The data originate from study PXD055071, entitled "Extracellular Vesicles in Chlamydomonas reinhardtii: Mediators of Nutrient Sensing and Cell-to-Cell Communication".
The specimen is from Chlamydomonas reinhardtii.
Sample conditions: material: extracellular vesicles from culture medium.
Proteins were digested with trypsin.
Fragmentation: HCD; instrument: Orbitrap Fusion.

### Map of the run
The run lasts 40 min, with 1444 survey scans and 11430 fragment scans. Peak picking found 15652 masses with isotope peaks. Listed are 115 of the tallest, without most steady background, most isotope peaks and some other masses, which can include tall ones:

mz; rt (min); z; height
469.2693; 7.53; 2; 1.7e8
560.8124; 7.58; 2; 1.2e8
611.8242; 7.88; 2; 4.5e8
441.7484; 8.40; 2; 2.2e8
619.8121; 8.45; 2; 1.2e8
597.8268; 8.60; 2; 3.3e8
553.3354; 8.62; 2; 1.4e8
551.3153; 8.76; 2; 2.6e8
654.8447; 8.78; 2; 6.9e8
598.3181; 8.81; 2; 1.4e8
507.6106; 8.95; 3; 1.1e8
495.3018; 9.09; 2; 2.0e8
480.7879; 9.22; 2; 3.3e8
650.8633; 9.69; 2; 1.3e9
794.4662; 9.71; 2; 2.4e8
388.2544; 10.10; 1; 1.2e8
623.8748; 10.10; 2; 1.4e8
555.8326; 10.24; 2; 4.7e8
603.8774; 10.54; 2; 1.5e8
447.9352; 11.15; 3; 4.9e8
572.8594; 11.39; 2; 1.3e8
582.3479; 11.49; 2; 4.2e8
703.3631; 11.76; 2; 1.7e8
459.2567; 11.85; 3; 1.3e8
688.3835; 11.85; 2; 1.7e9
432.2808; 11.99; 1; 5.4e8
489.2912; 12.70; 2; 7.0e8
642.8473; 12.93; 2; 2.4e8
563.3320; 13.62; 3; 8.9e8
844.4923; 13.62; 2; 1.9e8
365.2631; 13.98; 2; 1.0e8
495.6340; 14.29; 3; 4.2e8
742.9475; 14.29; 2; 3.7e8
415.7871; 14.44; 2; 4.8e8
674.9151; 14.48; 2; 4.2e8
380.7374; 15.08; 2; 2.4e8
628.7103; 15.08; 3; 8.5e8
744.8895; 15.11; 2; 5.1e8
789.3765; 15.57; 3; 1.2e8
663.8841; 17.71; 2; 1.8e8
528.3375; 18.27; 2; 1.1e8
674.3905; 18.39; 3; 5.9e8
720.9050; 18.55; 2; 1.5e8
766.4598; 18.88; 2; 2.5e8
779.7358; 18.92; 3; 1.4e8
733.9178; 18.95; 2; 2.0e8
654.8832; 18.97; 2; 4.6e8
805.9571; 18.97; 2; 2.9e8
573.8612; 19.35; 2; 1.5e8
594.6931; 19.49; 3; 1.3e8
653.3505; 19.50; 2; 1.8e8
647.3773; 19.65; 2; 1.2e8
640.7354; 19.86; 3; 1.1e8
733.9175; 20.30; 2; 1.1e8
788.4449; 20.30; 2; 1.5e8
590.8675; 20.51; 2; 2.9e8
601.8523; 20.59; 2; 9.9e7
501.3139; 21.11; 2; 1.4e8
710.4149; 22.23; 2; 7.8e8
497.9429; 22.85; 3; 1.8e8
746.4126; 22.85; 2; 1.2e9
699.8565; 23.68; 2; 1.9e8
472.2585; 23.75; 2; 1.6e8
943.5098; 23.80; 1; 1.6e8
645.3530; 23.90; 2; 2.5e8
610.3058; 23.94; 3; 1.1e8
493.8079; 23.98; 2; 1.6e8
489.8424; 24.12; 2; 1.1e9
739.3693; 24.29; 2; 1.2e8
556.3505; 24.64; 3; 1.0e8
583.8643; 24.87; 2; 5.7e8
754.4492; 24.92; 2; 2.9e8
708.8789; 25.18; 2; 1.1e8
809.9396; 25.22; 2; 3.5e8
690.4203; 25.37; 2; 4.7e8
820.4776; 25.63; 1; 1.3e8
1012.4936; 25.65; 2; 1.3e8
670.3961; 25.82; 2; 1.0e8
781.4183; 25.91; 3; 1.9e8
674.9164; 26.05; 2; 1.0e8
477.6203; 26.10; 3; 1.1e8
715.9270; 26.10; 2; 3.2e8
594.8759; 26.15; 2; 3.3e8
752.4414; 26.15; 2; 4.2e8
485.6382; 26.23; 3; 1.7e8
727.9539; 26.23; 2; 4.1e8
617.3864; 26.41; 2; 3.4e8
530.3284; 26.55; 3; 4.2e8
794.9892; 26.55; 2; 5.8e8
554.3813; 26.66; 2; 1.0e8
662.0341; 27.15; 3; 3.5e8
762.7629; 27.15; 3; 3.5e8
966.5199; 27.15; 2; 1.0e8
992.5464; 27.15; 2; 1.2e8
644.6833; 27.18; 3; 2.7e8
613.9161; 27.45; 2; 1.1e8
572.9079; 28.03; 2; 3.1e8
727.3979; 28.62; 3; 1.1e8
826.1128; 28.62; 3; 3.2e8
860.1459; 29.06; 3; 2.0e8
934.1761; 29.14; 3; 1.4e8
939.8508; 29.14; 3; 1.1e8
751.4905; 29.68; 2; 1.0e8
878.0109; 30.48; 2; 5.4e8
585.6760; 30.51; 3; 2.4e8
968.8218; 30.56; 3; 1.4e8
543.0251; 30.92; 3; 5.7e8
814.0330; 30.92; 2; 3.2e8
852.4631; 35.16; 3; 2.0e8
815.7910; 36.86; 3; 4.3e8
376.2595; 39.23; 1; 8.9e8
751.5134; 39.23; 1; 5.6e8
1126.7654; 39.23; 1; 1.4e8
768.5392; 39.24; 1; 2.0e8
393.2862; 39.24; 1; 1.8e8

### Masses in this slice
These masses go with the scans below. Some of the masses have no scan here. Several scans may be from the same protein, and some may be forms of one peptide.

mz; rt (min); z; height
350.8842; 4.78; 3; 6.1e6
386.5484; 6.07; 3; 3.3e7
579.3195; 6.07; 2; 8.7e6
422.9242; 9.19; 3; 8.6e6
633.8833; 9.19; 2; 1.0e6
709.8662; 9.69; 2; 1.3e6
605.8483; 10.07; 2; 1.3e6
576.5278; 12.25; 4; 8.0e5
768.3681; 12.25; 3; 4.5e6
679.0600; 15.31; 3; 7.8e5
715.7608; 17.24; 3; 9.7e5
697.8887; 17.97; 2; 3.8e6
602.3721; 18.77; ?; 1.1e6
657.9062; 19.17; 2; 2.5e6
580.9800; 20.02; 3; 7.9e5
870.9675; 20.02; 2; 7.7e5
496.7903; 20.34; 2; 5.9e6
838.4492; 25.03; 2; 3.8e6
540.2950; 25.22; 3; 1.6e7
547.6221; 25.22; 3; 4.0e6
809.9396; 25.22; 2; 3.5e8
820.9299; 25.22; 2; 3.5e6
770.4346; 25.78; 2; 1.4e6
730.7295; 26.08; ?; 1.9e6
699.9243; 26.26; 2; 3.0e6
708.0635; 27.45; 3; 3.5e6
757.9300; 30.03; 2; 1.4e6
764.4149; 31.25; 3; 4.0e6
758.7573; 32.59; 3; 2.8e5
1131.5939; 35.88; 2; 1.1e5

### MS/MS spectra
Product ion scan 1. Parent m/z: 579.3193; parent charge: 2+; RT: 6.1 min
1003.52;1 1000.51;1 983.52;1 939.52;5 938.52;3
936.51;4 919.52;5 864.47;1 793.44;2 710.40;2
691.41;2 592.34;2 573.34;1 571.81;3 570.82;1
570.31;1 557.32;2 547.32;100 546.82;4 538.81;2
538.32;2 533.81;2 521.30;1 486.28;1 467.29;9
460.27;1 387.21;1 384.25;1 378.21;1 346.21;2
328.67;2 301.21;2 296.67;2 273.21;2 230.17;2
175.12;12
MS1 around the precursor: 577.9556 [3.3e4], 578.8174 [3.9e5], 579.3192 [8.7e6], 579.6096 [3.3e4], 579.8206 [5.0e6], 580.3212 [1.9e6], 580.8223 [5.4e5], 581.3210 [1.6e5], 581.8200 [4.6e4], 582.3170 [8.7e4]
Interpreted peaks: 175.12 [y1] | 573.34 [y5] | 710.40 [y6] | 301.21 [b1] | 328.67 [b4(2+)] | 378.21 [b5(2+)] | 983.52 [b7] | 793.44 [y7-CH4SO] | 384.25 [b2-CH4SO] | 521.30 [b3-CH4SO] | 592.34 [b4-CH4SO] | 691.41 [b5-CH4SO] | 919.52 [b7-CH4SO] | 273.21 [a1] | 547.32 [precursor-CH4SO(2+)] | 570.31 [precursor-H2O(2+)] | 230.17 [intact tag] | 570.82 [precursor-H2O(2+) isotope]
Best hit: [+229.1629]-AM[+15.9949]HAVIDR
Conf.: strong, 90%
Next best: -
Protein: Ribulose bisphosphate carboxylase large chain (rbcL, P00877)

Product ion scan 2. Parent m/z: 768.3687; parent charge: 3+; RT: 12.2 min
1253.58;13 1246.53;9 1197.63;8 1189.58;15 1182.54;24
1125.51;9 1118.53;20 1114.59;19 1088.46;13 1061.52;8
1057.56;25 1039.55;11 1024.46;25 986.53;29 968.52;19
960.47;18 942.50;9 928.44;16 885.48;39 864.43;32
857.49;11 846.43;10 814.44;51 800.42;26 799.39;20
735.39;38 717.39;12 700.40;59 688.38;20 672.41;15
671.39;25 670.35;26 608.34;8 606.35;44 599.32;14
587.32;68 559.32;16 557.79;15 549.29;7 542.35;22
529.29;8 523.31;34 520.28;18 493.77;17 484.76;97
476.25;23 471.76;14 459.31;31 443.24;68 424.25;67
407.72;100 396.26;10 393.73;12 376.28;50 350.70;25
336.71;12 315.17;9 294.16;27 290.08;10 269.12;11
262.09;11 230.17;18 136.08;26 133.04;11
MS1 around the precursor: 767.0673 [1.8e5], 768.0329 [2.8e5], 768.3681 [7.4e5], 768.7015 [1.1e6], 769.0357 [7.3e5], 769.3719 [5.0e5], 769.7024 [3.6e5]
Interpreted peaks: 376.28 [y1] | 523.31 [y2] | 670.35 [y3] | 799.39 [y4] | 928.44 [y5] | 1088.46 [y6] | 1246.53 [y8] | 424.25 [b2] | 587.32 [b3] | 294.16 [b3(2+)] | 700.40 [b4] | 350.70 [b4(2+)] | 814.44 [b5] | 407.72 [b5(2+)] | 885.48 [b6] | 443.24 [b6(2+)] | 986.53 [b7] | 493.77 [b7(2+)] | 1057.56 [b8] | 529.29 [b8(2+)] | 1114.59 [b9] | 557.79 [b9(2+)] | 459.31 [y2-CH4SO] | 606.35 [y3-CH4SO] | 735.39 [y4-CH4SO] | 864.43 [y5-CH4SO] | 1024.46 [y6-CH4SO] | 1125.51 [y7-CH4SO] | 1182.54 [y8-CH4SO] | 1253.58 [y9-CH4SO] | 968.52 [b7-H2O] | 484.76 [b7-H2O(2+)] | 1039.55 [b8-H2O] | 520.28 [b8-H2O(2+)] | 1197.63 [b10-H2O] | 599.32 [b10-H2O(2+)] | 396.26 [a2] | 559.32 [a3] | 672.41 [a4] | 857.49 [a6] | 262.09 [TC[+57.0215] internal] | 290.08 [C[+57.0215]E internal] | 133.04 [imm. C(cam)] | 136.08 [imm. Y] | 230.17 [intact tag]
Best hit: [+229.1629]-GHYLNATAGTC[+57.0215]EEM[+15.9949]M[+15.9949]K[+229.1629]
Conf.: very strong, 99%
Next best: -
Protein: Ribulose bisphosphate carboxylase large chain (rbcL, P00877)

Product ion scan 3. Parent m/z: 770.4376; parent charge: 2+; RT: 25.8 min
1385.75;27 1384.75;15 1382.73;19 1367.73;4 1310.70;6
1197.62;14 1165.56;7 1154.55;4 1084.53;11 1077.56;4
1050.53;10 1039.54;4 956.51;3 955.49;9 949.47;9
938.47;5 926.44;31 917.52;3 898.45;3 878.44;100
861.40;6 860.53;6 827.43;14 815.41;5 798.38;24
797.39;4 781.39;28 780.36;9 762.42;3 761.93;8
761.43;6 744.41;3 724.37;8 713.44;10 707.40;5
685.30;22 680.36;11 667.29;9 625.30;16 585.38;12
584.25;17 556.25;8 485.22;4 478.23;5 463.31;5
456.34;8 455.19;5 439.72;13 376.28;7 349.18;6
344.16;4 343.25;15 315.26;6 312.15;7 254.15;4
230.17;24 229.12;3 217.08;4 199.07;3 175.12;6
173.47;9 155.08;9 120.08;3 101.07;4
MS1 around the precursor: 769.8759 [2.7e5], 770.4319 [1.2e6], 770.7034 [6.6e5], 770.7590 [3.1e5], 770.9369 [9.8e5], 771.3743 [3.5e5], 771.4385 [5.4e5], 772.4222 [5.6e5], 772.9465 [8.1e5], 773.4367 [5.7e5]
Interpreted peaks: 376.28 [y1] | 463.31 [y2] | 680.36 [y4] | 827.43 [y5] | 955.49 [y6] | 1084.53 [y7] | 1197.62 [y8] | 343.25 [b1] | 456.34 [b2] | 585.38 [b3] | 713.44 [b4] | 917.52 [b6] | 1077.56 [b7] | 938.47 [y6-NH3] | 315.26 [a1] | 761.43 [precursor-H2O(2+)] | 761.93 [precursor-NH3(2+)] | 101.07 [imm. Q] | 120.08 [imm. F] | 230.17 [intact tag]
Best hit: [+229.1629]-LLEQFGC[+57.0215]SK[+229.1629]
Conf.: very strong, 99%
Next best: -
Protein: Tryptophan--tRNA ligase, cytoplasmic (CHLRE_12g522350v5, A8J5U1)

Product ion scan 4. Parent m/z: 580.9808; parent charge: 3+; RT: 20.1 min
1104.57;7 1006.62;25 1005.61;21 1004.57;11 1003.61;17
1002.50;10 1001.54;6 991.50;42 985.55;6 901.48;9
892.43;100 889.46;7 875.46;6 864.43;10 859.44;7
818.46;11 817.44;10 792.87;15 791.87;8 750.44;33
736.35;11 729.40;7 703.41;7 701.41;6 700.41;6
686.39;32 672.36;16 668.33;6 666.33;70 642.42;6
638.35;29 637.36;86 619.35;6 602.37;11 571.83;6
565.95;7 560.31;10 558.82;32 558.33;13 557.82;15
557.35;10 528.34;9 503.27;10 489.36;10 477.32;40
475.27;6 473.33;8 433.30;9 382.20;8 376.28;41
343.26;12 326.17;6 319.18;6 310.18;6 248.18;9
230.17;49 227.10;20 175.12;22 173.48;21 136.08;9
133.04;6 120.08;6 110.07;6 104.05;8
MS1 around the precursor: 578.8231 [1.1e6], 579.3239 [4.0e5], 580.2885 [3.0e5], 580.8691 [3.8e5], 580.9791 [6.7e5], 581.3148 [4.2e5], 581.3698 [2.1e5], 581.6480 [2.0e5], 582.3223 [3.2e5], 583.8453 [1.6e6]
Interpreted peaks: 376.28 [y1] | 477.32 [y2] | 637.36 [y3] | 319.18 [y3(2+)] | 750.44 [y4] | 503.27 [b3] | 666.33 [b4] | 892.43 [b6] | 991.50 [b7] | 1104.57 [b8] | 310.18 [y3-H2O(2+)] | 475.27 [a3] | 864.43 [a6] | 227.10 [PE internal] | 326.17 [PEV internal] | 133.04 [imm. C(cam)] | 136.08 [imm. Y] | 230.17 [intact tag]
Best hit: [+229.1629]-SEGYPEVIC[+57.0215]TK[+229.1629]
Conf.: very strong, 99%
Next best: -
Protein: ribose-phosphate diphosphokinase (CHLRE_09g394550v5, A0A2K3DD97)

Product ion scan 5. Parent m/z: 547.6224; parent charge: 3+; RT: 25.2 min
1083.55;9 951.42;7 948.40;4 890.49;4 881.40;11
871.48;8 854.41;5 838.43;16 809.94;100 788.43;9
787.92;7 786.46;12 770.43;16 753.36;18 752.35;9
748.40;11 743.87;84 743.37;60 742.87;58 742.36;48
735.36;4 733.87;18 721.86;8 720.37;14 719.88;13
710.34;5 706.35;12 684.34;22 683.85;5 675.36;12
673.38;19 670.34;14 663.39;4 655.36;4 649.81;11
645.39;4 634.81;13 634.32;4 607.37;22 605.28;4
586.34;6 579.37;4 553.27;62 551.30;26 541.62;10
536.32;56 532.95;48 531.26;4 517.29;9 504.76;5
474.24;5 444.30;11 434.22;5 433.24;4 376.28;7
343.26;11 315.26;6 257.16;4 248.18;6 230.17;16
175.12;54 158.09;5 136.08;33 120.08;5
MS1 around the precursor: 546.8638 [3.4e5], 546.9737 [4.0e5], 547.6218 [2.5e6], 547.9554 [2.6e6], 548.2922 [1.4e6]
Interpreted peaks: 175.12 [y1] | 536.32 [y4] | 649.81 [y10(2+)] | 343.26 [b1] | 444.30 [b2] | 607.37 [b3] | 770.43 [b4] | 871.48 [b5] | 158.09 [y1-NH3] | 257.16 [y2-NH3] | 753.36 [y6-NH3] | 854.41 [y7-NH3] | 315.26 [a1] | 579.37 [a3] | 541.62 [precursor-H2O(3+)] | 136.08 [imm. Y] | 230.17 [intact tag]
Best hit: [+229.1629]-LTYYTPDYVVR with a sodium ion in place of a proton (+21.982 Da); the site is not settled
Conf.: strong, 90%
Next best: -
Protein: Ribulose bisphosphate carboxylase large chain (rbcL, P00877)

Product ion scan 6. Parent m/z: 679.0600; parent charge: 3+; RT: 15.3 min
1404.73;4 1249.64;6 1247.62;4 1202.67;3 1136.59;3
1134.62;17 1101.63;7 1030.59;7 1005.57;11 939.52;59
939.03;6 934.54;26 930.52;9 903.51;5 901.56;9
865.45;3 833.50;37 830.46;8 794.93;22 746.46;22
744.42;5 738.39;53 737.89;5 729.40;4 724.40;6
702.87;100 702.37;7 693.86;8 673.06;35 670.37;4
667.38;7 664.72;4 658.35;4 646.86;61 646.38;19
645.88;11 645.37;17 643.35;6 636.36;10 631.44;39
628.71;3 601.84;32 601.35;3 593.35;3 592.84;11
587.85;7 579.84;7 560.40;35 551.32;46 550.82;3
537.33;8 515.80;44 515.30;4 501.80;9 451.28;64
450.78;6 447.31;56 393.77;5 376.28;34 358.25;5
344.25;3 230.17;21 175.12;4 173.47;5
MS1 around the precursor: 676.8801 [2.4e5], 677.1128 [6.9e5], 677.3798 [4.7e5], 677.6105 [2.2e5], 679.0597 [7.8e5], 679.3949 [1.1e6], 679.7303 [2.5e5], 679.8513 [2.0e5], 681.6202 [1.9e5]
Interpreted peaks: 376.28 [y1] | 447.31 [y2] | 560.40 [y3] | 631.44 [y4] | 746.46 [y5] | 833.50 [y6] | 934.54 [y7] | 1005.57 [y8] | 1134.62 [y9] | 1249.64 [y10] | 358.25 [b3(2+)] | 393.77 [b4(2+)] | 901.56 [b5] | 451.28 [b5(2+)] | 1030.59 [b6] | 515.80 [b6(2+)] | 1101.63 [b7] | 551.32 [b7(2+)] | 1202.67 [b8] | 601.84 [b8(2+)] | 645.37 [b9(2+)] | 1404.73 [b10] | 702.87 [b10(2+)] | 738.39 [b11(2+)] | 794.93 [b12(2+)] | 830.46 [b13(2+)] | 592.84 [b8-H2O(2+)] | 636.36 [b9-H2O(2+)] | 693.86 [b10-H2O(2+)] | 673.06 [precursor-H2O(3+)] | 230.17 [intact tag]
Best hit: [+229.1629]-K[+229.1629]GAADEATSDALAK[+229.1629]
Conf.: very strong, 99%
Next best: -
Protein: Uncharacterized protein (CHLRE_13g581600v5, A8HTX7)

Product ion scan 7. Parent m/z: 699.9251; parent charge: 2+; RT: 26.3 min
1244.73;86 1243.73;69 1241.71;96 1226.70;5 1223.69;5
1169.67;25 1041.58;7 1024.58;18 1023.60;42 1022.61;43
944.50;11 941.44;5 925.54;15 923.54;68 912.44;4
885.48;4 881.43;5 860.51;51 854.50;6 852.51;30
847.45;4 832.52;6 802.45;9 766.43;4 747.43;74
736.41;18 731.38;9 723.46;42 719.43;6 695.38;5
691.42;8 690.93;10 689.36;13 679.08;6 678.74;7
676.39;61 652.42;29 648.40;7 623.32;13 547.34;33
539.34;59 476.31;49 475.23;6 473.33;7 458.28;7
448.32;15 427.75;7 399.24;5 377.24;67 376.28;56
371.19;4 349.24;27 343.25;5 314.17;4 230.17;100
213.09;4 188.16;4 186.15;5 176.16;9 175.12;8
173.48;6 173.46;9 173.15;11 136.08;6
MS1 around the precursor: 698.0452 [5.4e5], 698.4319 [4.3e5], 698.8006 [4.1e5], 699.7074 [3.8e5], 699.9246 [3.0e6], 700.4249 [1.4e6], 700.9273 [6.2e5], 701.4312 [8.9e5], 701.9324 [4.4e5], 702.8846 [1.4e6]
Interpreted peaks: 376.28 [y1] | 539.34 [y2] | 652.42 [y3] | 723.46 [y4] | 852.51 [y5] | 923.54 [y6] | 1022.61 [y7] | 377.24 [b1] | 476.31 [b2] | 547.34 [b3] | 676.39 [b4] | 747.43 [b5] | 860.51 [b6] | 349.24 [a1] | 448.32 [a2] | 648.40 [a4] | 719.43 [a5] | 691.42 [precursor-NH3(2+)] | 314.17 [EAI internal] | 371.19 [VAEA internal] | 136.08 [imm. Y] | 230.17 [intact tag]
Best hit: [+229.1629]-FVAEAIYK[+229.1629]
Conf.: very strong, 99%
Next best: -
Protein: Ribulose bisphosphate carboxylase large chain (rbcL, P00877)

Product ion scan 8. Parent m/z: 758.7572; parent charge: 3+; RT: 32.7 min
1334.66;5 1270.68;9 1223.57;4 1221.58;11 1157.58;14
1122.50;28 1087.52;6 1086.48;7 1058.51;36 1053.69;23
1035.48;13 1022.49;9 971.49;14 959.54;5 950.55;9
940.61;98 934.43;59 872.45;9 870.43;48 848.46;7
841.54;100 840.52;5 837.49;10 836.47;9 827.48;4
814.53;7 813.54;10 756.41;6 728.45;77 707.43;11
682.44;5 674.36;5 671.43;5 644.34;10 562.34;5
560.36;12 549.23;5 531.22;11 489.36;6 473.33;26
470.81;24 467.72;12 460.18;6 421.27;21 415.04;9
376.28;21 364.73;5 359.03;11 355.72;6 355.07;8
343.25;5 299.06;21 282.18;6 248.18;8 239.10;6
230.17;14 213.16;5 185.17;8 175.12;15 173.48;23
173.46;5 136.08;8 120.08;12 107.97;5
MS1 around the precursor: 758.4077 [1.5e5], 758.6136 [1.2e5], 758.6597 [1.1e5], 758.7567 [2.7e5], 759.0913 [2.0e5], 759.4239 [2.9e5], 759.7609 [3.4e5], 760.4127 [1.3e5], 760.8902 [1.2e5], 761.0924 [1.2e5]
Interpreted peaks: 175.12 [y1] | 934.43 [y8] | 467.72 [y8(2+)] | 1035.48 [y9] | 1122.50 [y10] | 1221.58 [y11] | 1334.66 [y12] | 343.25 [b1] | 671.43 [b5] | 728.45 [b6] | 841.54 [b7] | 940.61 [b8] | 1053.69 [b9] | 644.34 [y6-CH4SO] | 870.43 [y8-CH4SO] | 971.49 [y9-CH4SO] | 1058.51 [y10-CH4SO] | 1157.58 [y11-CH4SO] | 872.45 [y17-H2O(2+)] | 813.54 [a7] | 185.17 [IV-CO internal] | 213.16 [IV internal] | 230.17 [intact tag]
Best hit: [+229.1629]-ILGGTGIVIVSTPEGLM[+15.9949]TDR
Conf.: very strong, 99%
Next best: -
Protein: Small ribosomal subunit protein uS8c (rps8, P59775)

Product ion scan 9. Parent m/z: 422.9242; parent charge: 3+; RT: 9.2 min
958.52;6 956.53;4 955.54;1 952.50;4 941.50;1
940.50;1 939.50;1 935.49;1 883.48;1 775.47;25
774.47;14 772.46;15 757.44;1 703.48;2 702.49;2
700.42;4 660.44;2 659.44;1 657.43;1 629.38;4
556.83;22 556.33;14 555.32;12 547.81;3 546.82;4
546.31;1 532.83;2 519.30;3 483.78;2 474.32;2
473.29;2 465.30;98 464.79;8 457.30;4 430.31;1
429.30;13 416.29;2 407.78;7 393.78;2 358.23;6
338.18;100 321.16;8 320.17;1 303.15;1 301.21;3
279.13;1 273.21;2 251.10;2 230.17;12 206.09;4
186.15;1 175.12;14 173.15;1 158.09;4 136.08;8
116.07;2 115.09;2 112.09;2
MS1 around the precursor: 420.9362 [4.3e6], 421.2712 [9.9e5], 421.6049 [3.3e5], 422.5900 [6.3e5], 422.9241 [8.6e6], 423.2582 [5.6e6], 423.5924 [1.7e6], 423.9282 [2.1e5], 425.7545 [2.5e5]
Interpreted peaks: 175.12 [y1] | 338.18 [y2] | 483.78 [y6(2+)] | 301.21 [b1] | 358.23 [b2] | 457.30 [b3] | 407.78 [b4(2+)] | 465.30 [b5(2+)] | 158.09 [y1-NH3] | 320.17 [y2-H2O] | 321.16 [y2-NH3] | 273.21 [a1] | 429.30 [a3] | 473.29 [K[+229.1629]D internal] | 629.38 [GVK[+229.1629]D internal] | 112.09 [imm. R-NH3] | 136.08 [imm. Y] | 230.17 [intact tag]
Best hit: [+229.1629]-AGVK[+229.1629]DYR
Conf.: very strong, 99%
Next best: -
Protein: Ribulose bisphosphate carboxylase large chain (rbcL, P00877)

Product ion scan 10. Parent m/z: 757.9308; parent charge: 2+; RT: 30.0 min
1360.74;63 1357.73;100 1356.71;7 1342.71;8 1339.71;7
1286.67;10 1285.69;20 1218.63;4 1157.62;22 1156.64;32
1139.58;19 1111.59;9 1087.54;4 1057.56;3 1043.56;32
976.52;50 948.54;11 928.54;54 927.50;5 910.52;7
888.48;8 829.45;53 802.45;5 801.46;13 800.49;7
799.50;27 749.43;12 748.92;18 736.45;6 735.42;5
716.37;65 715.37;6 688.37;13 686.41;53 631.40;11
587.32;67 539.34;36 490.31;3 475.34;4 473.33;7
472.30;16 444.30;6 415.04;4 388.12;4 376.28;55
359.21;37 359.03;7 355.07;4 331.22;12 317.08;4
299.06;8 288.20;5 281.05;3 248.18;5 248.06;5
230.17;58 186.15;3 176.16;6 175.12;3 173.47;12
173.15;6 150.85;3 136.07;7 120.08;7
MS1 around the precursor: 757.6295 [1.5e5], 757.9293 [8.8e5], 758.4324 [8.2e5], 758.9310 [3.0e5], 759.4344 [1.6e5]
Interpreted peaks: 376.28 [y1] | 539.34 [y2] | 686.41 [y3] | 799.50 [y4] | 928.54 [y5] | 1043.56 [y6] | 1156.64 [y7] | 359.21 [b1] | 472.30 [b2] | 587.32 [b3] | 716.37 [b4] | 829.45 [b5] | 976.52 [b6] | 1139.58 [b7] | 910.52 [y5-H2O] | 331.22 [a1] | 444.30 [a2] | 688.37 [a4] | 1111.59 [a7] | 748.92 [precursor-H2O(2+)] | 120.08 [imm. F] | 136.07 [imm. Y] | 230.17 [intact tag]
Best hit: [+229.1629]-ELDEIFYK[+229.1629]
Conf.: very strong, 99%
Next best: -
Protein: RRM domain-containing protein (CHLRE_06g278239v5, A8J8W6)

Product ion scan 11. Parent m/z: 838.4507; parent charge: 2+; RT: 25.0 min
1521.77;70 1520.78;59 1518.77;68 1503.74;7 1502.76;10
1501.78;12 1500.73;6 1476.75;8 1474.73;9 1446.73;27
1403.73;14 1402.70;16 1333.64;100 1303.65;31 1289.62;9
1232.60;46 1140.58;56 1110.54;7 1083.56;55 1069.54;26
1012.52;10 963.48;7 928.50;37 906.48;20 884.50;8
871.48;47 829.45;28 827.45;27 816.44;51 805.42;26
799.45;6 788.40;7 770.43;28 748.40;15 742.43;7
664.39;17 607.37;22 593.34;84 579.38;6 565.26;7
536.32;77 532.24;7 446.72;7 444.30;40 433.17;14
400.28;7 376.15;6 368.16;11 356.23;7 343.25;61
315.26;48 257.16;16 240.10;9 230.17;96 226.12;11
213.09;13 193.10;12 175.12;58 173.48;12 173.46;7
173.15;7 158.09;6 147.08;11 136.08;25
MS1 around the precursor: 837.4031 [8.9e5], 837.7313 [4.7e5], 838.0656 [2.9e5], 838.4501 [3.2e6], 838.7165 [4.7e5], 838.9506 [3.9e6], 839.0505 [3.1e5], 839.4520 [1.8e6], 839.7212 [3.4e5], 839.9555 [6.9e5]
Relative to scan 5, this peptide measures about 35.04 Da heavier. Shared peaks include that scan's b1, b2, b3, b4, b5, y1 and y4.
Interpreted peaks: 175.12 [y1] | 536.32 [y4] | 805.42 [y6] | 906.48 [y7] | 1069.54 [y8] | 1232.60 [y9] | 1333.64 [y10] | 343.25 [b1] | 444.30 [b2] | 607.37 [b3] | 770.43 [b4] | 871.48 [b5] | 1140.58 [b7] | 1303.65 [b8] | 1402.70 [b9] | 1501.78 [b10] | 158.09 [y1-NH3] | 257.16 [y2-NH3] | 356.23 [y3-NH3] | 788.40 [y6-NH3] | 315.26 [a1] | 579.38 [a3] | 742.43 [a4] | 829.45 [precursor-H2O(2+)] | 433.17 [PD[+57.0215]Y internal] | 532.24 [PD[+57.0215]YV internal] | 136.08 [imm. Y] | 230.17 [intact tag]
Best hit: [+229.1629]-LTYYTPD[+57.0215]YVVR
Conf.: moderate, 70%
Next best: -
Protein: Ribulose bisphosphate carboxylase large chain (rbcL, P00877), if the peptide is right

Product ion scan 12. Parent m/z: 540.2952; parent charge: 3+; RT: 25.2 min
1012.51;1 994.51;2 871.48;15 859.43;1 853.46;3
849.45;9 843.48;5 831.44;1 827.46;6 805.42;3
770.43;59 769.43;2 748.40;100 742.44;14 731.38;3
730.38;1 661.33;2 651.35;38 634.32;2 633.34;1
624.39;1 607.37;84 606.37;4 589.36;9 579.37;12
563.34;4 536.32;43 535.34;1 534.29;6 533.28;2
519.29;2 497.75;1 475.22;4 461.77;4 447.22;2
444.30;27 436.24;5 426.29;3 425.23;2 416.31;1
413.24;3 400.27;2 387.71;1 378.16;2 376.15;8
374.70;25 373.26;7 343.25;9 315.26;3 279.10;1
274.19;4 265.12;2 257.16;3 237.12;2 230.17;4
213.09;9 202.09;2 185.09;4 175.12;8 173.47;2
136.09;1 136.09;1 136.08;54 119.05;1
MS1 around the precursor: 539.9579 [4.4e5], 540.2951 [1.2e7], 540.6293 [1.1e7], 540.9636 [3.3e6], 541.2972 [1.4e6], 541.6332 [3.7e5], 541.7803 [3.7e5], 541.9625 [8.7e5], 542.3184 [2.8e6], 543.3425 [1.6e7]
Against scan 5, the neutral mass is about 21.98 Da lighter. Recurring here: scan 5's b1, b2, b3, b4, b5, y1 and y4.
Interpreted peaks: 175.12 [y1] | 274.19 [y2] | 373.26 [y3] | 536.32 [y4] | 651.35 [y5] | 748.40 [y6] | 374.70 [y6(2+)] | 849.45 [y7] | 425.23 [y7(2+)] | 1012.51 [y8] | 343.25 [b1] | 444.30 [b2] | 607.37 [b3] | 770.43 [b4] | 871.48 [b5] | 257.16 [y2-NH3] | 519.29 [y4-NH3] | 633.34 [y5-H2O] | 634.32 [y5-NH3] | 730.38 [y6-H2O] | 731.38 [y6-NH3] | 831.44 [y7-H2O] | 994.51 [y8-H2O] | 497.75 [y8-H2O(2+)] | 426.29 [b2-H2O] | 589.36 [b3-H2O] | 853.46 [b5-H2O] | 315.26 [a1] | 416.31 [a2] | 579.37 [a3] | 742.44 [a4] | 843.48 [a5] | 534.29 [precursor-H2O(3+)] | 185.09 [PD-CO internal] | 213.09 [PD internal] | 237.12 [TY-CO internal] | 265.12 [TY internal] | 279.10 [DY internal] | 376.15 [PDY internal] | 475.22 [PDYV internal] | 136.08 [imm. Y] | 230.17 [intact tag]
Best hit: [+229.1629]-LTYYTPDYVVR
Conf.: very strong, 99%
Next best: -
Protein: Ribulose bisphosphate carboxylase large chain (rbcL, P00877)

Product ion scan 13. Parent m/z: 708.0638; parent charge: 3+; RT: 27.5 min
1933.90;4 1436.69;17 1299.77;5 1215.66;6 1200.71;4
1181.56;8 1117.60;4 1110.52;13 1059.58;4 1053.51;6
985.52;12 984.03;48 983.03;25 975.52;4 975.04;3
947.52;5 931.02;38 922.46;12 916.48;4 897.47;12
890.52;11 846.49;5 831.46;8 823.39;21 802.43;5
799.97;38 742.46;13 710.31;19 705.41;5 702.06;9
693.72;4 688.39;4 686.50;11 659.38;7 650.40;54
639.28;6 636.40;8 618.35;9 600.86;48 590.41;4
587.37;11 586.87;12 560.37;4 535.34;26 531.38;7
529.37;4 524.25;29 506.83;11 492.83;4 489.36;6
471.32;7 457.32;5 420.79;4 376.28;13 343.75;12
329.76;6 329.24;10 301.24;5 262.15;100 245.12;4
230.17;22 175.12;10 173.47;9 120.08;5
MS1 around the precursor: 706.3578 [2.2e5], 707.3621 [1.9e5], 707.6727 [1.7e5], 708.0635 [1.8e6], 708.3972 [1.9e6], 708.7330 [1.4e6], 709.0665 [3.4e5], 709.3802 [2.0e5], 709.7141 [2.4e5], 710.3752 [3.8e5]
Interpreted peaks: 175.12 [y1] | 262.15 [y2] | 524.25 [y4] | 639.28 [y5] | 710.31 [y6] | 823.39 [y7] | 922.46 [y8] | 1053.51 [y9] | 1110.52 [y10] | 1181.56 [y11] | 1436.69 [y14] | 897.47 [y15(2+)] | 329.24 [b1] | 686.50 [b2] | 343.75 [b2(2+)] | 420.79 [b4(2+)] | 471.32 [b5(2+)] | 506.83 [b6(2+)] | 535.34 [b7(2+)] | 1200.71 [b8] | 600.86 [b8(2+)] | 1299.77 [b9] | 650.40 [b9(2+)] | 742.46 [b11(2+)] | 799.97 [b12(2+)] | 931.02 [b14(2+)] | 245.12 [y2-NH3] | 301.24 [a1] | 702.06 [precursor-H2O(3+)] | 120.08 [imm. F] | 230.17 [intact tag]
Best hit: [+229.1629]-VK[+229.1629]PGTAGMVLADFDSR
Conf.: very strong, 99%
Next best: -
Protein: Nicastrin (CHLRE_06g294400v5, A0A2K3DQH1)

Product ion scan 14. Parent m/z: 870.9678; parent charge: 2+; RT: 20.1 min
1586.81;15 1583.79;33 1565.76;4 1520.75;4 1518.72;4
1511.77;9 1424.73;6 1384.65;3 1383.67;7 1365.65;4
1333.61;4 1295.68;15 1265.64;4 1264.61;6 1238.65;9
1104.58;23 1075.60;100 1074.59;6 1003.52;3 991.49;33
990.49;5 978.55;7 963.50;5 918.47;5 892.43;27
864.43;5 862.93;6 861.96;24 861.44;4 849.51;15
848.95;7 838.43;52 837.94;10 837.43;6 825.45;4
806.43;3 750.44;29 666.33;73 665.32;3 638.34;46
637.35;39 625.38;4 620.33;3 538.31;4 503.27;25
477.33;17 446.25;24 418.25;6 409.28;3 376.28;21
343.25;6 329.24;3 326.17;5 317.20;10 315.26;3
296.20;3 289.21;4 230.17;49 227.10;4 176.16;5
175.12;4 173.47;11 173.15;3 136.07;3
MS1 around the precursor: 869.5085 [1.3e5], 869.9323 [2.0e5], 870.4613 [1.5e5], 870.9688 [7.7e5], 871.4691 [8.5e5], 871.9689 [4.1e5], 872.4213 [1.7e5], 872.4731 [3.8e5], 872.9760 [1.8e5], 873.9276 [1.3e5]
The same neutral mass as scan 4, at another charge and at about the same time. Shared peaks include scan 4's b4, b6, b7, b8, y1, y2, y3 and y4.
Interpreted peaks: 376.28 [y1] | 477.33 [y2] | 637.35 [y3] | 750.44 [y4] | 849.51 [y5] | 978.55 [y6] | 1075.60 [y7] | 538.31 [y7(2+)] | 1238.65 [y8] | 1295.68 [y9] | 1424.73 [y10] | 317.20 [b1] | 446.25 [b2] | 503.27 [b3] | 666.33 [b4] | 892.43 [b6] | 991.49 [b7] | 1104.58 [b8] | 1264.61 [b9] | 1365.65 [b10] | 620.33 [y3-NH3] | 289.21 [a1] | 418.25 [a2] | 638.34 [a4] | 864.43 [a6] | 963.50 [a7] | 861.96 [precursor-H2O(2+)] | 227.10 [PE internal] | 326.17 [PEV internal] | 136.07 [imm. Y] | 230.17 [intact tag]
Best hit: [+229.1629]-SEGYPEVIC[+57.0215]TK[+229.1629]
Conf.: very strong, 99%
Next best: -
Protein: ribose-phosphate diphosphokinase (CHLRE_09g394550v5, A0A2K3DD97)

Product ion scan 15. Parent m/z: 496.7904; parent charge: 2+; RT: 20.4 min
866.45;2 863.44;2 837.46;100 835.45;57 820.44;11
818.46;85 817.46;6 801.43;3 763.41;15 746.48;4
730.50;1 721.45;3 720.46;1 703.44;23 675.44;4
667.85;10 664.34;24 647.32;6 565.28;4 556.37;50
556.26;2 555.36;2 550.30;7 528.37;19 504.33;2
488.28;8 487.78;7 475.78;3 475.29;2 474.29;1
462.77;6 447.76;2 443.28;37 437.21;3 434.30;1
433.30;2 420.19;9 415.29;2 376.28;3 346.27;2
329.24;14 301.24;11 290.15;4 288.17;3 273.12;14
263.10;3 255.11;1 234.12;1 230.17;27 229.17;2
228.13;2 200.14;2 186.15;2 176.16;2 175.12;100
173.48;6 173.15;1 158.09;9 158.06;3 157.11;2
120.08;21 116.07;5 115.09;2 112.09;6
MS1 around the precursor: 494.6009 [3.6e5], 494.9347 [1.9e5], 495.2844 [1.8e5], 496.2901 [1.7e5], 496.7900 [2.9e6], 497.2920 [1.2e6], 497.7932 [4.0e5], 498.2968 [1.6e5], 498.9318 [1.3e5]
Interpreted peaks: -
Best hit: no confident match

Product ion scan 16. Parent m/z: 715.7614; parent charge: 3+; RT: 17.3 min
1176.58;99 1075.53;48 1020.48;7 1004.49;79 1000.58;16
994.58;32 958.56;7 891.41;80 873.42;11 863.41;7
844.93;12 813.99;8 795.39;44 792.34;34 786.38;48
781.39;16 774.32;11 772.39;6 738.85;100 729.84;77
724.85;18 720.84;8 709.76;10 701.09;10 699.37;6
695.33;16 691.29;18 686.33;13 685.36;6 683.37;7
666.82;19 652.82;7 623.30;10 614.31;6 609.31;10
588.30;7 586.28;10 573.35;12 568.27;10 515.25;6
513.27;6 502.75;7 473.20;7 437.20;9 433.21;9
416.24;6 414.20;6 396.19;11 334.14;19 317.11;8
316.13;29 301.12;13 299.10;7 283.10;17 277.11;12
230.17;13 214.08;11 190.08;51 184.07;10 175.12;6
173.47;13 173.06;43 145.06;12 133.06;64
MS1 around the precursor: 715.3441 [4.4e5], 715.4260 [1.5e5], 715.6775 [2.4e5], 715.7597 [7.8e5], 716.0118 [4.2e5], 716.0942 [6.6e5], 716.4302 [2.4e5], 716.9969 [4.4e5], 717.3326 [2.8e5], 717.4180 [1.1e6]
Interpreted peaks: 175.12 [y1] | 1000.58 [y9] | 813.99 [y13(2+)] | 573.35 [b7(2+)] | 709.76 [precursor-H2O(3+)] | 230.17 [intact tag]
Best hit: [+229.1629]-TSTPATK[+229.1629]PIVQTSSLR
Conf.: weak, 60%
Next best: -
Protein: Uncharacterized protein (CHLRE_12g509750v5, A8IKI9), if the peptide is right

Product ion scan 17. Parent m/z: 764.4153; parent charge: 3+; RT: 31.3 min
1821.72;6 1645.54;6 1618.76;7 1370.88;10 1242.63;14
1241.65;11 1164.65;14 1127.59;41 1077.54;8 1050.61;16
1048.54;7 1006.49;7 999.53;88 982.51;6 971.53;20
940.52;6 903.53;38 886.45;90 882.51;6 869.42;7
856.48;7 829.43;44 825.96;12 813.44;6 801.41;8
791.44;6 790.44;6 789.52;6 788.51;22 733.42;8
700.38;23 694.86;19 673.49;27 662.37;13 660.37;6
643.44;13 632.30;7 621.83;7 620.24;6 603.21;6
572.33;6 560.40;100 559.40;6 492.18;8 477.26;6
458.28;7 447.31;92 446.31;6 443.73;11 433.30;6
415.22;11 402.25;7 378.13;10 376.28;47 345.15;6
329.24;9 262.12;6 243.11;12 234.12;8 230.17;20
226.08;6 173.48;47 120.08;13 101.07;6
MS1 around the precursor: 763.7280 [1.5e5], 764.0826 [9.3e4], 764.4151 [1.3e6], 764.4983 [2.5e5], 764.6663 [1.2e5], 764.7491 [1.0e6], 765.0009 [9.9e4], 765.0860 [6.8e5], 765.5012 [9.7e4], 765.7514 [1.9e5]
Interpreted peaks: 376.28 [y1] | 447.31 [y2] | 560.40 [y3] | 673.49 [y4] | 788.51 [y5] | 903.53 [y6] | 1050.61 [y7] | 1164.65 [y8] | 329.24 [b1] | 458.28 [b2] | 572.33 [b3] | 700.38 [b4] | 829.43 [b5] | 886.45 [b6] | 999.53 [b7] | 1127.59 [b8] | 1241.65 [b9] | 1618.76 [b12] | 869.42 [b6-NH3] | 982.51 [b7-NH3] | 971.53 [a7] | 234.12 [NF-CO internal] | 243.11 [NQ internal] | 262.12 [NF internal] | 378.13 [FDD internal] | 101.07 [imm. Q] | 120.08 [imm. F] | 230.17 [intact tag]
Best hit: [+229.1629]-VENQEGIQNFDDILAK[+229.1629]
Conf.: very strong, 99%
Next best: -
Protein: Pyruvate kinase (CHLRE_12g533550v5, A8IVR6)

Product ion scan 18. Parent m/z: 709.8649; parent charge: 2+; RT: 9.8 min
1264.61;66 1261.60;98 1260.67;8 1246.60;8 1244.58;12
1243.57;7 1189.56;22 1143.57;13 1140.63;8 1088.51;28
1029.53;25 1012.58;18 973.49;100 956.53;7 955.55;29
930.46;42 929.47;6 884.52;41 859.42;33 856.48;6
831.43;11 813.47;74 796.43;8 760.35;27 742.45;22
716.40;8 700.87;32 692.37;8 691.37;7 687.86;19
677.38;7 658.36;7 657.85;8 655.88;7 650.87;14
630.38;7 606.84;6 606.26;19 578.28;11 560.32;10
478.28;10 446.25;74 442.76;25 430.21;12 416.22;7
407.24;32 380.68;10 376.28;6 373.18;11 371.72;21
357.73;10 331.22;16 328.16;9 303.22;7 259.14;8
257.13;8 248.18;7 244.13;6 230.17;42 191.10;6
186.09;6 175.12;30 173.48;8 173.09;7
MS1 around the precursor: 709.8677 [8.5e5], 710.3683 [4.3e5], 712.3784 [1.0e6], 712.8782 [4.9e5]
Interpreted peaks: 175.12 [y1] | 560.32 [y5] | 716.40 [y7] | 813.47 [y8] | 973.49 [y9] | 1088.51 [y10] | 331.22 [b1] | 446.25 [b2] | 760.35 [b5] | 859.42 [b6] | 930.46 [b7] | 1029.53 [b8] | 1143.57 [b9] | 259.14 [y2-NH3] | 373.18 [y3-NH3] | 796.43 [y8-NH3] | 303.22 [a1] | 578.28 [a3] | 831.43 [a6] | 700.87 [precursor-H2O(2+)] | 230.17 [intact tag]
Best hit: [+229.1629]-TDC[+57.0215]PGVAVNTR
Conf.: very strong, 99%
Next best: -
Protein: Pherophorin domain-containing protein (CHLRE_17g699750v5, A0A2K3CNW2)

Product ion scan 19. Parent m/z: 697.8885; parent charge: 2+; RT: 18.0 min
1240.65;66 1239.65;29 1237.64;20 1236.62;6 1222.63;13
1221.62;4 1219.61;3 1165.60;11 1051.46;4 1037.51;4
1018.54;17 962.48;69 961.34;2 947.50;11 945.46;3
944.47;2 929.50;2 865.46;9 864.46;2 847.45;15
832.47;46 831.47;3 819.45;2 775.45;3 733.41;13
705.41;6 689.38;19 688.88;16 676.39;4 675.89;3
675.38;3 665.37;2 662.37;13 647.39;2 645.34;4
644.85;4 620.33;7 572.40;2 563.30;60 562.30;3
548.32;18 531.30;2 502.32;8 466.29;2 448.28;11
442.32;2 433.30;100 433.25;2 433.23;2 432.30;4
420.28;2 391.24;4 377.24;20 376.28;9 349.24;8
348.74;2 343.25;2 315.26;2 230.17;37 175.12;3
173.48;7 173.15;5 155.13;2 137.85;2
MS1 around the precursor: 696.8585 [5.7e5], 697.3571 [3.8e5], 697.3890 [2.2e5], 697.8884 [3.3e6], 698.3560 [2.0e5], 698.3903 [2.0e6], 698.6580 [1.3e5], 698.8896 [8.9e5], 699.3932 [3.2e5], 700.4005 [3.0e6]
Interpreted peaks: 376.28 [y1] | 433.30 [y2] | 548.32 [y3] | 662.37 [y4] | 775.45 [y5] | 832.47 [y6] | 947.50 [y7] | 1018.54 [y8] | 377.24 [b1] | 448.28 [b2] | 563.30 [b3] | 620.33 [b4] | 733.41 [b5] | 847.45 [b6] | 962.48 [b7] | 531.30 [y3-NH3] | 645.34 [y4-NH3] | 929.50 [y7-H2O] | 944.47 [b7-H2O] | 945.46 [b7-NH3] | 349.24 [a1] | 420.28 [a2] | 819.45 [a6] | 688.88 [precursor-H2O(2+)] | 689.38 [precursor-NH3(2+)] | 230.17 [intact tag]
Best hit: [+229.1629]-FADGLNN[+0.9840]GK[+229.1629]
Conf.: very strong, 99%
Next best: -
Protein: Chlorophyll a-b binding protein CP29 (Lhcb4, Q93WD2)

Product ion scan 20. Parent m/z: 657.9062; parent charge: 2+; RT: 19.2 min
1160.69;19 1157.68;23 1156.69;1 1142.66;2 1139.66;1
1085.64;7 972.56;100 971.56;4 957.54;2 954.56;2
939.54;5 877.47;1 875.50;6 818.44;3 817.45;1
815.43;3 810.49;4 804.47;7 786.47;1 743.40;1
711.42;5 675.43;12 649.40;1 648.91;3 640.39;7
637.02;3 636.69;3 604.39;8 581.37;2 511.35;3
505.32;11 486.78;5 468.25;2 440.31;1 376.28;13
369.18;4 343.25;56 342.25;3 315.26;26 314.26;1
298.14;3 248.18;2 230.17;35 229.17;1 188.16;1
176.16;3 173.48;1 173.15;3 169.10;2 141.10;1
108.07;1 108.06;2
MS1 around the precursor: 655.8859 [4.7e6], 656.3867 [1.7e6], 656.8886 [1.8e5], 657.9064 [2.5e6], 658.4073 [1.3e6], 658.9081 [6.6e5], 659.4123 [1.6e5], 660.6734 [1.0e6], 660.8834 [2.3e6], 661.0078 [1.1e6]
Interpreted peaks: 376.28 [y1] | 505.32 [y2] | 604.39 [y3] | 675.43 [y4] | 804.47 [y5] | 875.50 [y6] | 972.56 [y7] | 486.78 [y7(2+)] | 343.25 [b1] | 440.31 [b2] | 511.35 [b3] | 640.39 [b4] | 711.42 [b5] | 810.49 [b6] | 939.54 [b7] | 954.56 [y7-H2O] | 315.26 [a1] | 649.40 [precursor-NH3(2+)] | 141.10 [PA-CO internal] | 169.10 [PA internal] | 298.14 [PAE internal] | 369.18 [PAEA internal] | 468.25 [PAEAV internal] | 230.17 [intact tag]
Best hit: [+229.1629]-LPAEAVEK[+229.1629]
Conf.: very strong, 99%
Next best: -
Protein: SM/Sec1-family protein (CHLRE_11g467699v5, A0A2K3D7R4)

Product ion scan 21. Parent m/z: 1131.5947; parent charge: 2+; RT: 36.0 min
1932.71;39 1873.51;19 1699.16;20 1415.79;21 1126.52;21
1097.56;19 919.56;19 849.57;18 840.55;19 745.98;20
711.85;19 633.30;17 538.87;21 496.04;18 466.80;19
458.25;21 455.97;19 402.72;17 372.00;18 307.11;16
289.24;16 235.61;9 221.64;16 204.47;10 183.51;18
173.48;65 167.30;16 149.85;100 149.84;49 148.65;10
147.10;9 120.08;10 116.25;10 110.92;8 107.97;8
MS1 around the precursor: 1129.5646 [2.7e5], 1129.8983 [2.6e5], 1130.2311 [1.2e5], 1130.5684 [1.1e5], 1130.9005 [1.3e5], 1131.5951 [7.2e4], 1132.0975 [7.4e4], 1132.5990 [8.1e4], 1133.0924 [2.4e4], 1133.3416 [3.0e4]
Interpreted peaks: -
Best hit: no confident match

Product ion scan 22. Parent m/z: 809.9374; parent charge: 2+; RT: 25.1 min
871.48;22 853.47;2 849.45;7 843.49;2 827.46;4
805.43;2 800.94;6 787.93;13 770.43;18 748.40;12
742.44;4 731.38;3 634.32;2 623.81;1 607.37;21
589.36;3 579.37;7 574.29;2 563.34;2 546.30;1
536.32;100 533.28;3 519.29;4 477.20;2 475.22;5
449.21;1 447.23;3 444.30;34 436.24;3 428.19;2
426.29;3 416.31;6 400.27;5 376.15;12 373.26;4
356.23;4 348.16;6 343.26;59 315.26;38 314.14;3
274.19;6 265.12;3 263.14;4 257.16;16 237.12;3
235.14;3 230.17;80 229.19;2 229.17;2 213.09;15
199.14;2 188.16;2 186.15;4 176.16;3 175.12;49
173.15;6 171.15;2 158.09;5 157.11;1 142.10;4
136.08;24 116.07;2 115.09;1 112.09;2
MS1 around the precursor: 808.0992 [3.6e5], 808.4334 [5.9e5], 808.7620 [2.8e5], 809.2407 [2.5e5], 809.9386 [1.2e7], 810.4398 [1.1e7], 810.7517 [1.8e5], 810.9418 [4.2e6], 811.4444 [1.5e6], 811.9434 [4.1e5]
Same neutral mass as scan 12, in a different charge state and at about the same time. Recurring here: scan 12's b4, b5, y1, y2, y3, y4, y6 and y7.
Interpreted peaks: 175.12 [y1] | 274.19 [y2] | 373.26 [y3] | 536.32 [y4] | 748.40 [y6] | 849.45 [y7] | 343.26 [b1] | 444.30 [b2] | 607.37 [b3] | 770.43 [b4] | 871.48 [b5] | 157.11 [y1-H2O] | 158.09 [y1-NH3] | 257.16 [y2-NH3] | 356.23 [y3-NH3] | 519.29 [y4-NH3] | 634.32 [y5-NH3] | 731.38 [y6-NH3] | 426.29 [b2-H2O] | 589.36 [b3-H2O] | 853.47 [b5-H2O] | 315.26 [a1] | 416.31 [a2] | 579.37 [a3] | 742.44 [a4] | 843.49 [a5] | 800.94 [precursor-H2O(2+)] | 171.15 [VV-CO internal] | 199.14 [VV internal] | 213.09 [PD internal] | 235.14 [YV-CO internal] | 237.12 [TY-CO internal] | 263.14 [YV internal] | 265.12 [TY internal] | 314.14 [TPD internal] | 376.15 [PDY internal] | 428.19 [TYY internal] | 475.22 [PDYV internal] | 477.20 [YTPD internal] | 574.29 [PDYVV internal] | 112.09 [imm. R-NH3] | 136.08 [imm. Y] | 230.17 [intact tag]
Best hit: [+229.1629]-LTYYTPDYVVR
Conf.: very strong, 99%
Next best: -
Protein: Ribulose bisphosphate carboxylase large chain (rbcL, P00877)

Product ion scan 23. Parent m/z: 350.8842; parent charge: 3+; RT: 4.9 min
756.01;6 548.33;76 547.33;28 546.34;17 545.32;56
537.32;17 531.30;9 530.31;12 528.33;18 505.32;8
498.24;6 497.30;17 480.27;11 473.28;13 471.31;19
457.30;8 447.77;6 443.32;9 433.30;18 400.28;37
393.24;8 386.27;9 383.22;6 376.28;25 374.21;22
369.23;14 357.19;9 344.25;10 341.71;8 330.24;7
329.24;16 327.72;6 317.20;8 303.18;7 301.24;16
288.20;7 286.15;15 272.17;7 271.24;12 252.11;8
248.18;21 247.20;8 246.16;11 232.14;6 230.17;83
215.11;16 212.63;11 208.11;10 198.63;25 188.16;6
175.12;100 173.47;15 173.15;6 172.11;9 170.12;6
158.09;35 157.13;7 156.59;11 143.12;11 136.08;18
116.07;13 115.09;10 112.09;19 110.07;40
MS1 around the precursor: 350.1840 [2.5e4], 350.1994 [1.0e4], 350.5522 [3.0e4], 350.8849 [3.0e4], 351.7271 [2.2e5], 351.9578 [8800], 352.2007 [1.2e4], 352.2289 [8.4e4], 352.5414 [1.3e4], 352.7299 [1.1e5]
Interpreted peaks: 175.12 [y1] | 272.17 [y2] | 369.23 [y3] | 537.32 [y5] | 386.27 [b1] | 341.71 [b4(2+)] | 158.09 [y1-NH3] | 497.30 [b2-NH3] | 112.09 [imm. R-NH3] | 230.17 [intact tag]
Best hit: [+229.1629]-RQAPPPR
Conf.: strong, 95%
Next best: -
Protein: Uncharacterized protein (CHLRE_12g547651v5, A0A2K3D6F9)

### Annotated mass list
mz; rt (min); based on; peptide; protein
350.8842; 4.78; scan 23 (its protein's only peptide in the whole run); [+229.1629]-RQAPPPR; Uncharacterized protein (A0A2K3D6F9) (rests on one peptide)
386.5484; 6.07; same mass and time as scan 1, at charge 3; [+229.1629]-AM[+15.9949]HAVIDR; rbcL
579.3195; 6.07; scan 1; [+229.1629]-AM[+15.9949]HAVIDR; rbcL
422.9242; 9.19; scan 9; [+229.1629]-AGVK[+229.1629]DYR; rbcL
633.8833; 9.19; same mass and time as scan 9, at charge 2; [+229.1629]-AGVK[+229.1629]DYR; rbcL
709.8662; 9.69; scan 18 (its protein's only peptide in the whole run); [+229.1629]-TDC[+57.0215]PGVAVNTR; Pherophorin domain-containing protein (A0A2K3CNW2) (rests on one peptide)
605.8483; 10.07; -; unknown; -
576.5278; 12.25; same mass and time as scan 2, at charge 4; [+229.1629]-GHYLNATAGTC[+57.0215]EEM[+15.9949]M[+15.9949]K[+229.1629]; rbcL
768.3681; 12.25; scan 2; [+229.1629]-GHYLNATAGTC[+57.0215]EEM[+15.9949]M[+15.9949]K[+229.1629]; rbcL
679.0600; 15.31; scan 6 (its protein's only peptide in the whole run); [+229.1629]-K[+229.1629]GAADEATSDALAK[+229.1629]; Uncharacterized protein (A8HTX7) (rests on one peptide)
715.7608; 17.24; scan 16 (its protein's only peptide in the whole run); [+229.1629]-TSTPATK[+229.1629]PIVQTSSLR (uncertain); Uncharacterized protein (A8IKI9), if the peptide is right (rests on one peptide)
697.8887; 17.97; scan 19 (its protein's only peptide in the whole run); [+229.1629]-FADGLNN[+0.9840]GK[+229.1629]; Lhcb4 (rests on one peptide)
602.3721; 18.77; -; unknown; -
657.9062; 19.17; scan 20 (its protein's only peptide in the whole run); [+229.1629]-LPAEAVEK[+229.1629]; SM/Sec1-family protein (A0A2K3D7R4) (rests on one peptide)
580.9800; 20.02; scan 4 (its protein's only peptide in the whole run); [+229.1629]-SEGYPEVIC[+57.0215]TK[+229.1629]; ribose-phosphate diphosphokinase (A0A2K3DD97) (rests on one peptide)
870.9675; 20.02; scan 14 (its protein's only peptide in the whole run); [+229.1629]-SEGYPEVIC[+57.0215]TK[+229.1629]; ribose-phosphate diphosphokinase (A0A2K3DD97) (rests on one peptide)
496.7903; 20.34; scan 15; unknown; -
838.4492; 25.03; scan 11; [+229.1629]-LTYYTPD[+57.0215]YVVR (uncertain); rbcL, if the peptide is right
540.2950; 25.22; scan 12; [+229.1629]-LTYYTPDYVVR; rbcL
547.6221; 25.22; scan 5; [+229.1629]-LTYYTPDYVVR, carrying a sodium ion in place of a proton (+21.982 Da) at an undetermined site; rbcL
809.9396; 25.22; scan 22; [+229.1629]-LTYYTPDYVVR; rbcL
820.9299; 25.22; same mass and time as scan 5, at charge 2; [+229.1629]-LTYYTPDYVVR, carrying a sodium ion in place of a proton (+21.982 Da) at an undetermined site; rbcL
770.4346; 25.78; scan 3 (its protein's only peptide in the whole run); [+229.1629]-LLEQFGC[+57.0215]SK[+229.1629]; Tryptophan--tRNA ligase, cytoplasmic (A8J5U1) (rests on one peptide)
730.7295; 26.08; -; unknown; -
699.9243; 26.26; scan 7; [+229.1629]-FVAEAIYK[+229.1629]; rbcL
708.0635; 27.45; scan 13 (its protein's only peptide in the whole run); [+229.1629]-VK[+229.1629]PGTAGMVLADFDSR; Nicastrin (A0A2K3DQH1) (rests on one peptide)
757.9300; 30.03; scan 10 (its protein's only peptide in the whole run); [+229.1629]-ELDEIFYK[+229.1629]; RRM domain-containing protein (A8J8W6) (rests on one peptide)
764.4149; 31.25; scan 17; [+229.1629]-VENQEGIQNFDDILAK[+229.1629]; Pyruvate kinase (A8IVR6)
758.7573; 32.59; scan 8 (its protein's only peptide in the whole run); [+229.1629]-ILGGTGIVIVSTPEGLM[+15.9949]TDR; rps8 (rests on one peptide)
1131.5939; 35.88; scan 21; unknown; -

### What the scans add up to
- Scans 1, 2, 5, 7, 9, 12 and 22: 5 peptides of Ribulose bisphosphate carboxylase large chain (rbcL, P00877). These scans cover residues 15-32, 220-227, 237-252 and 296-303 of its 475 residues. Scan 11 may belong here too.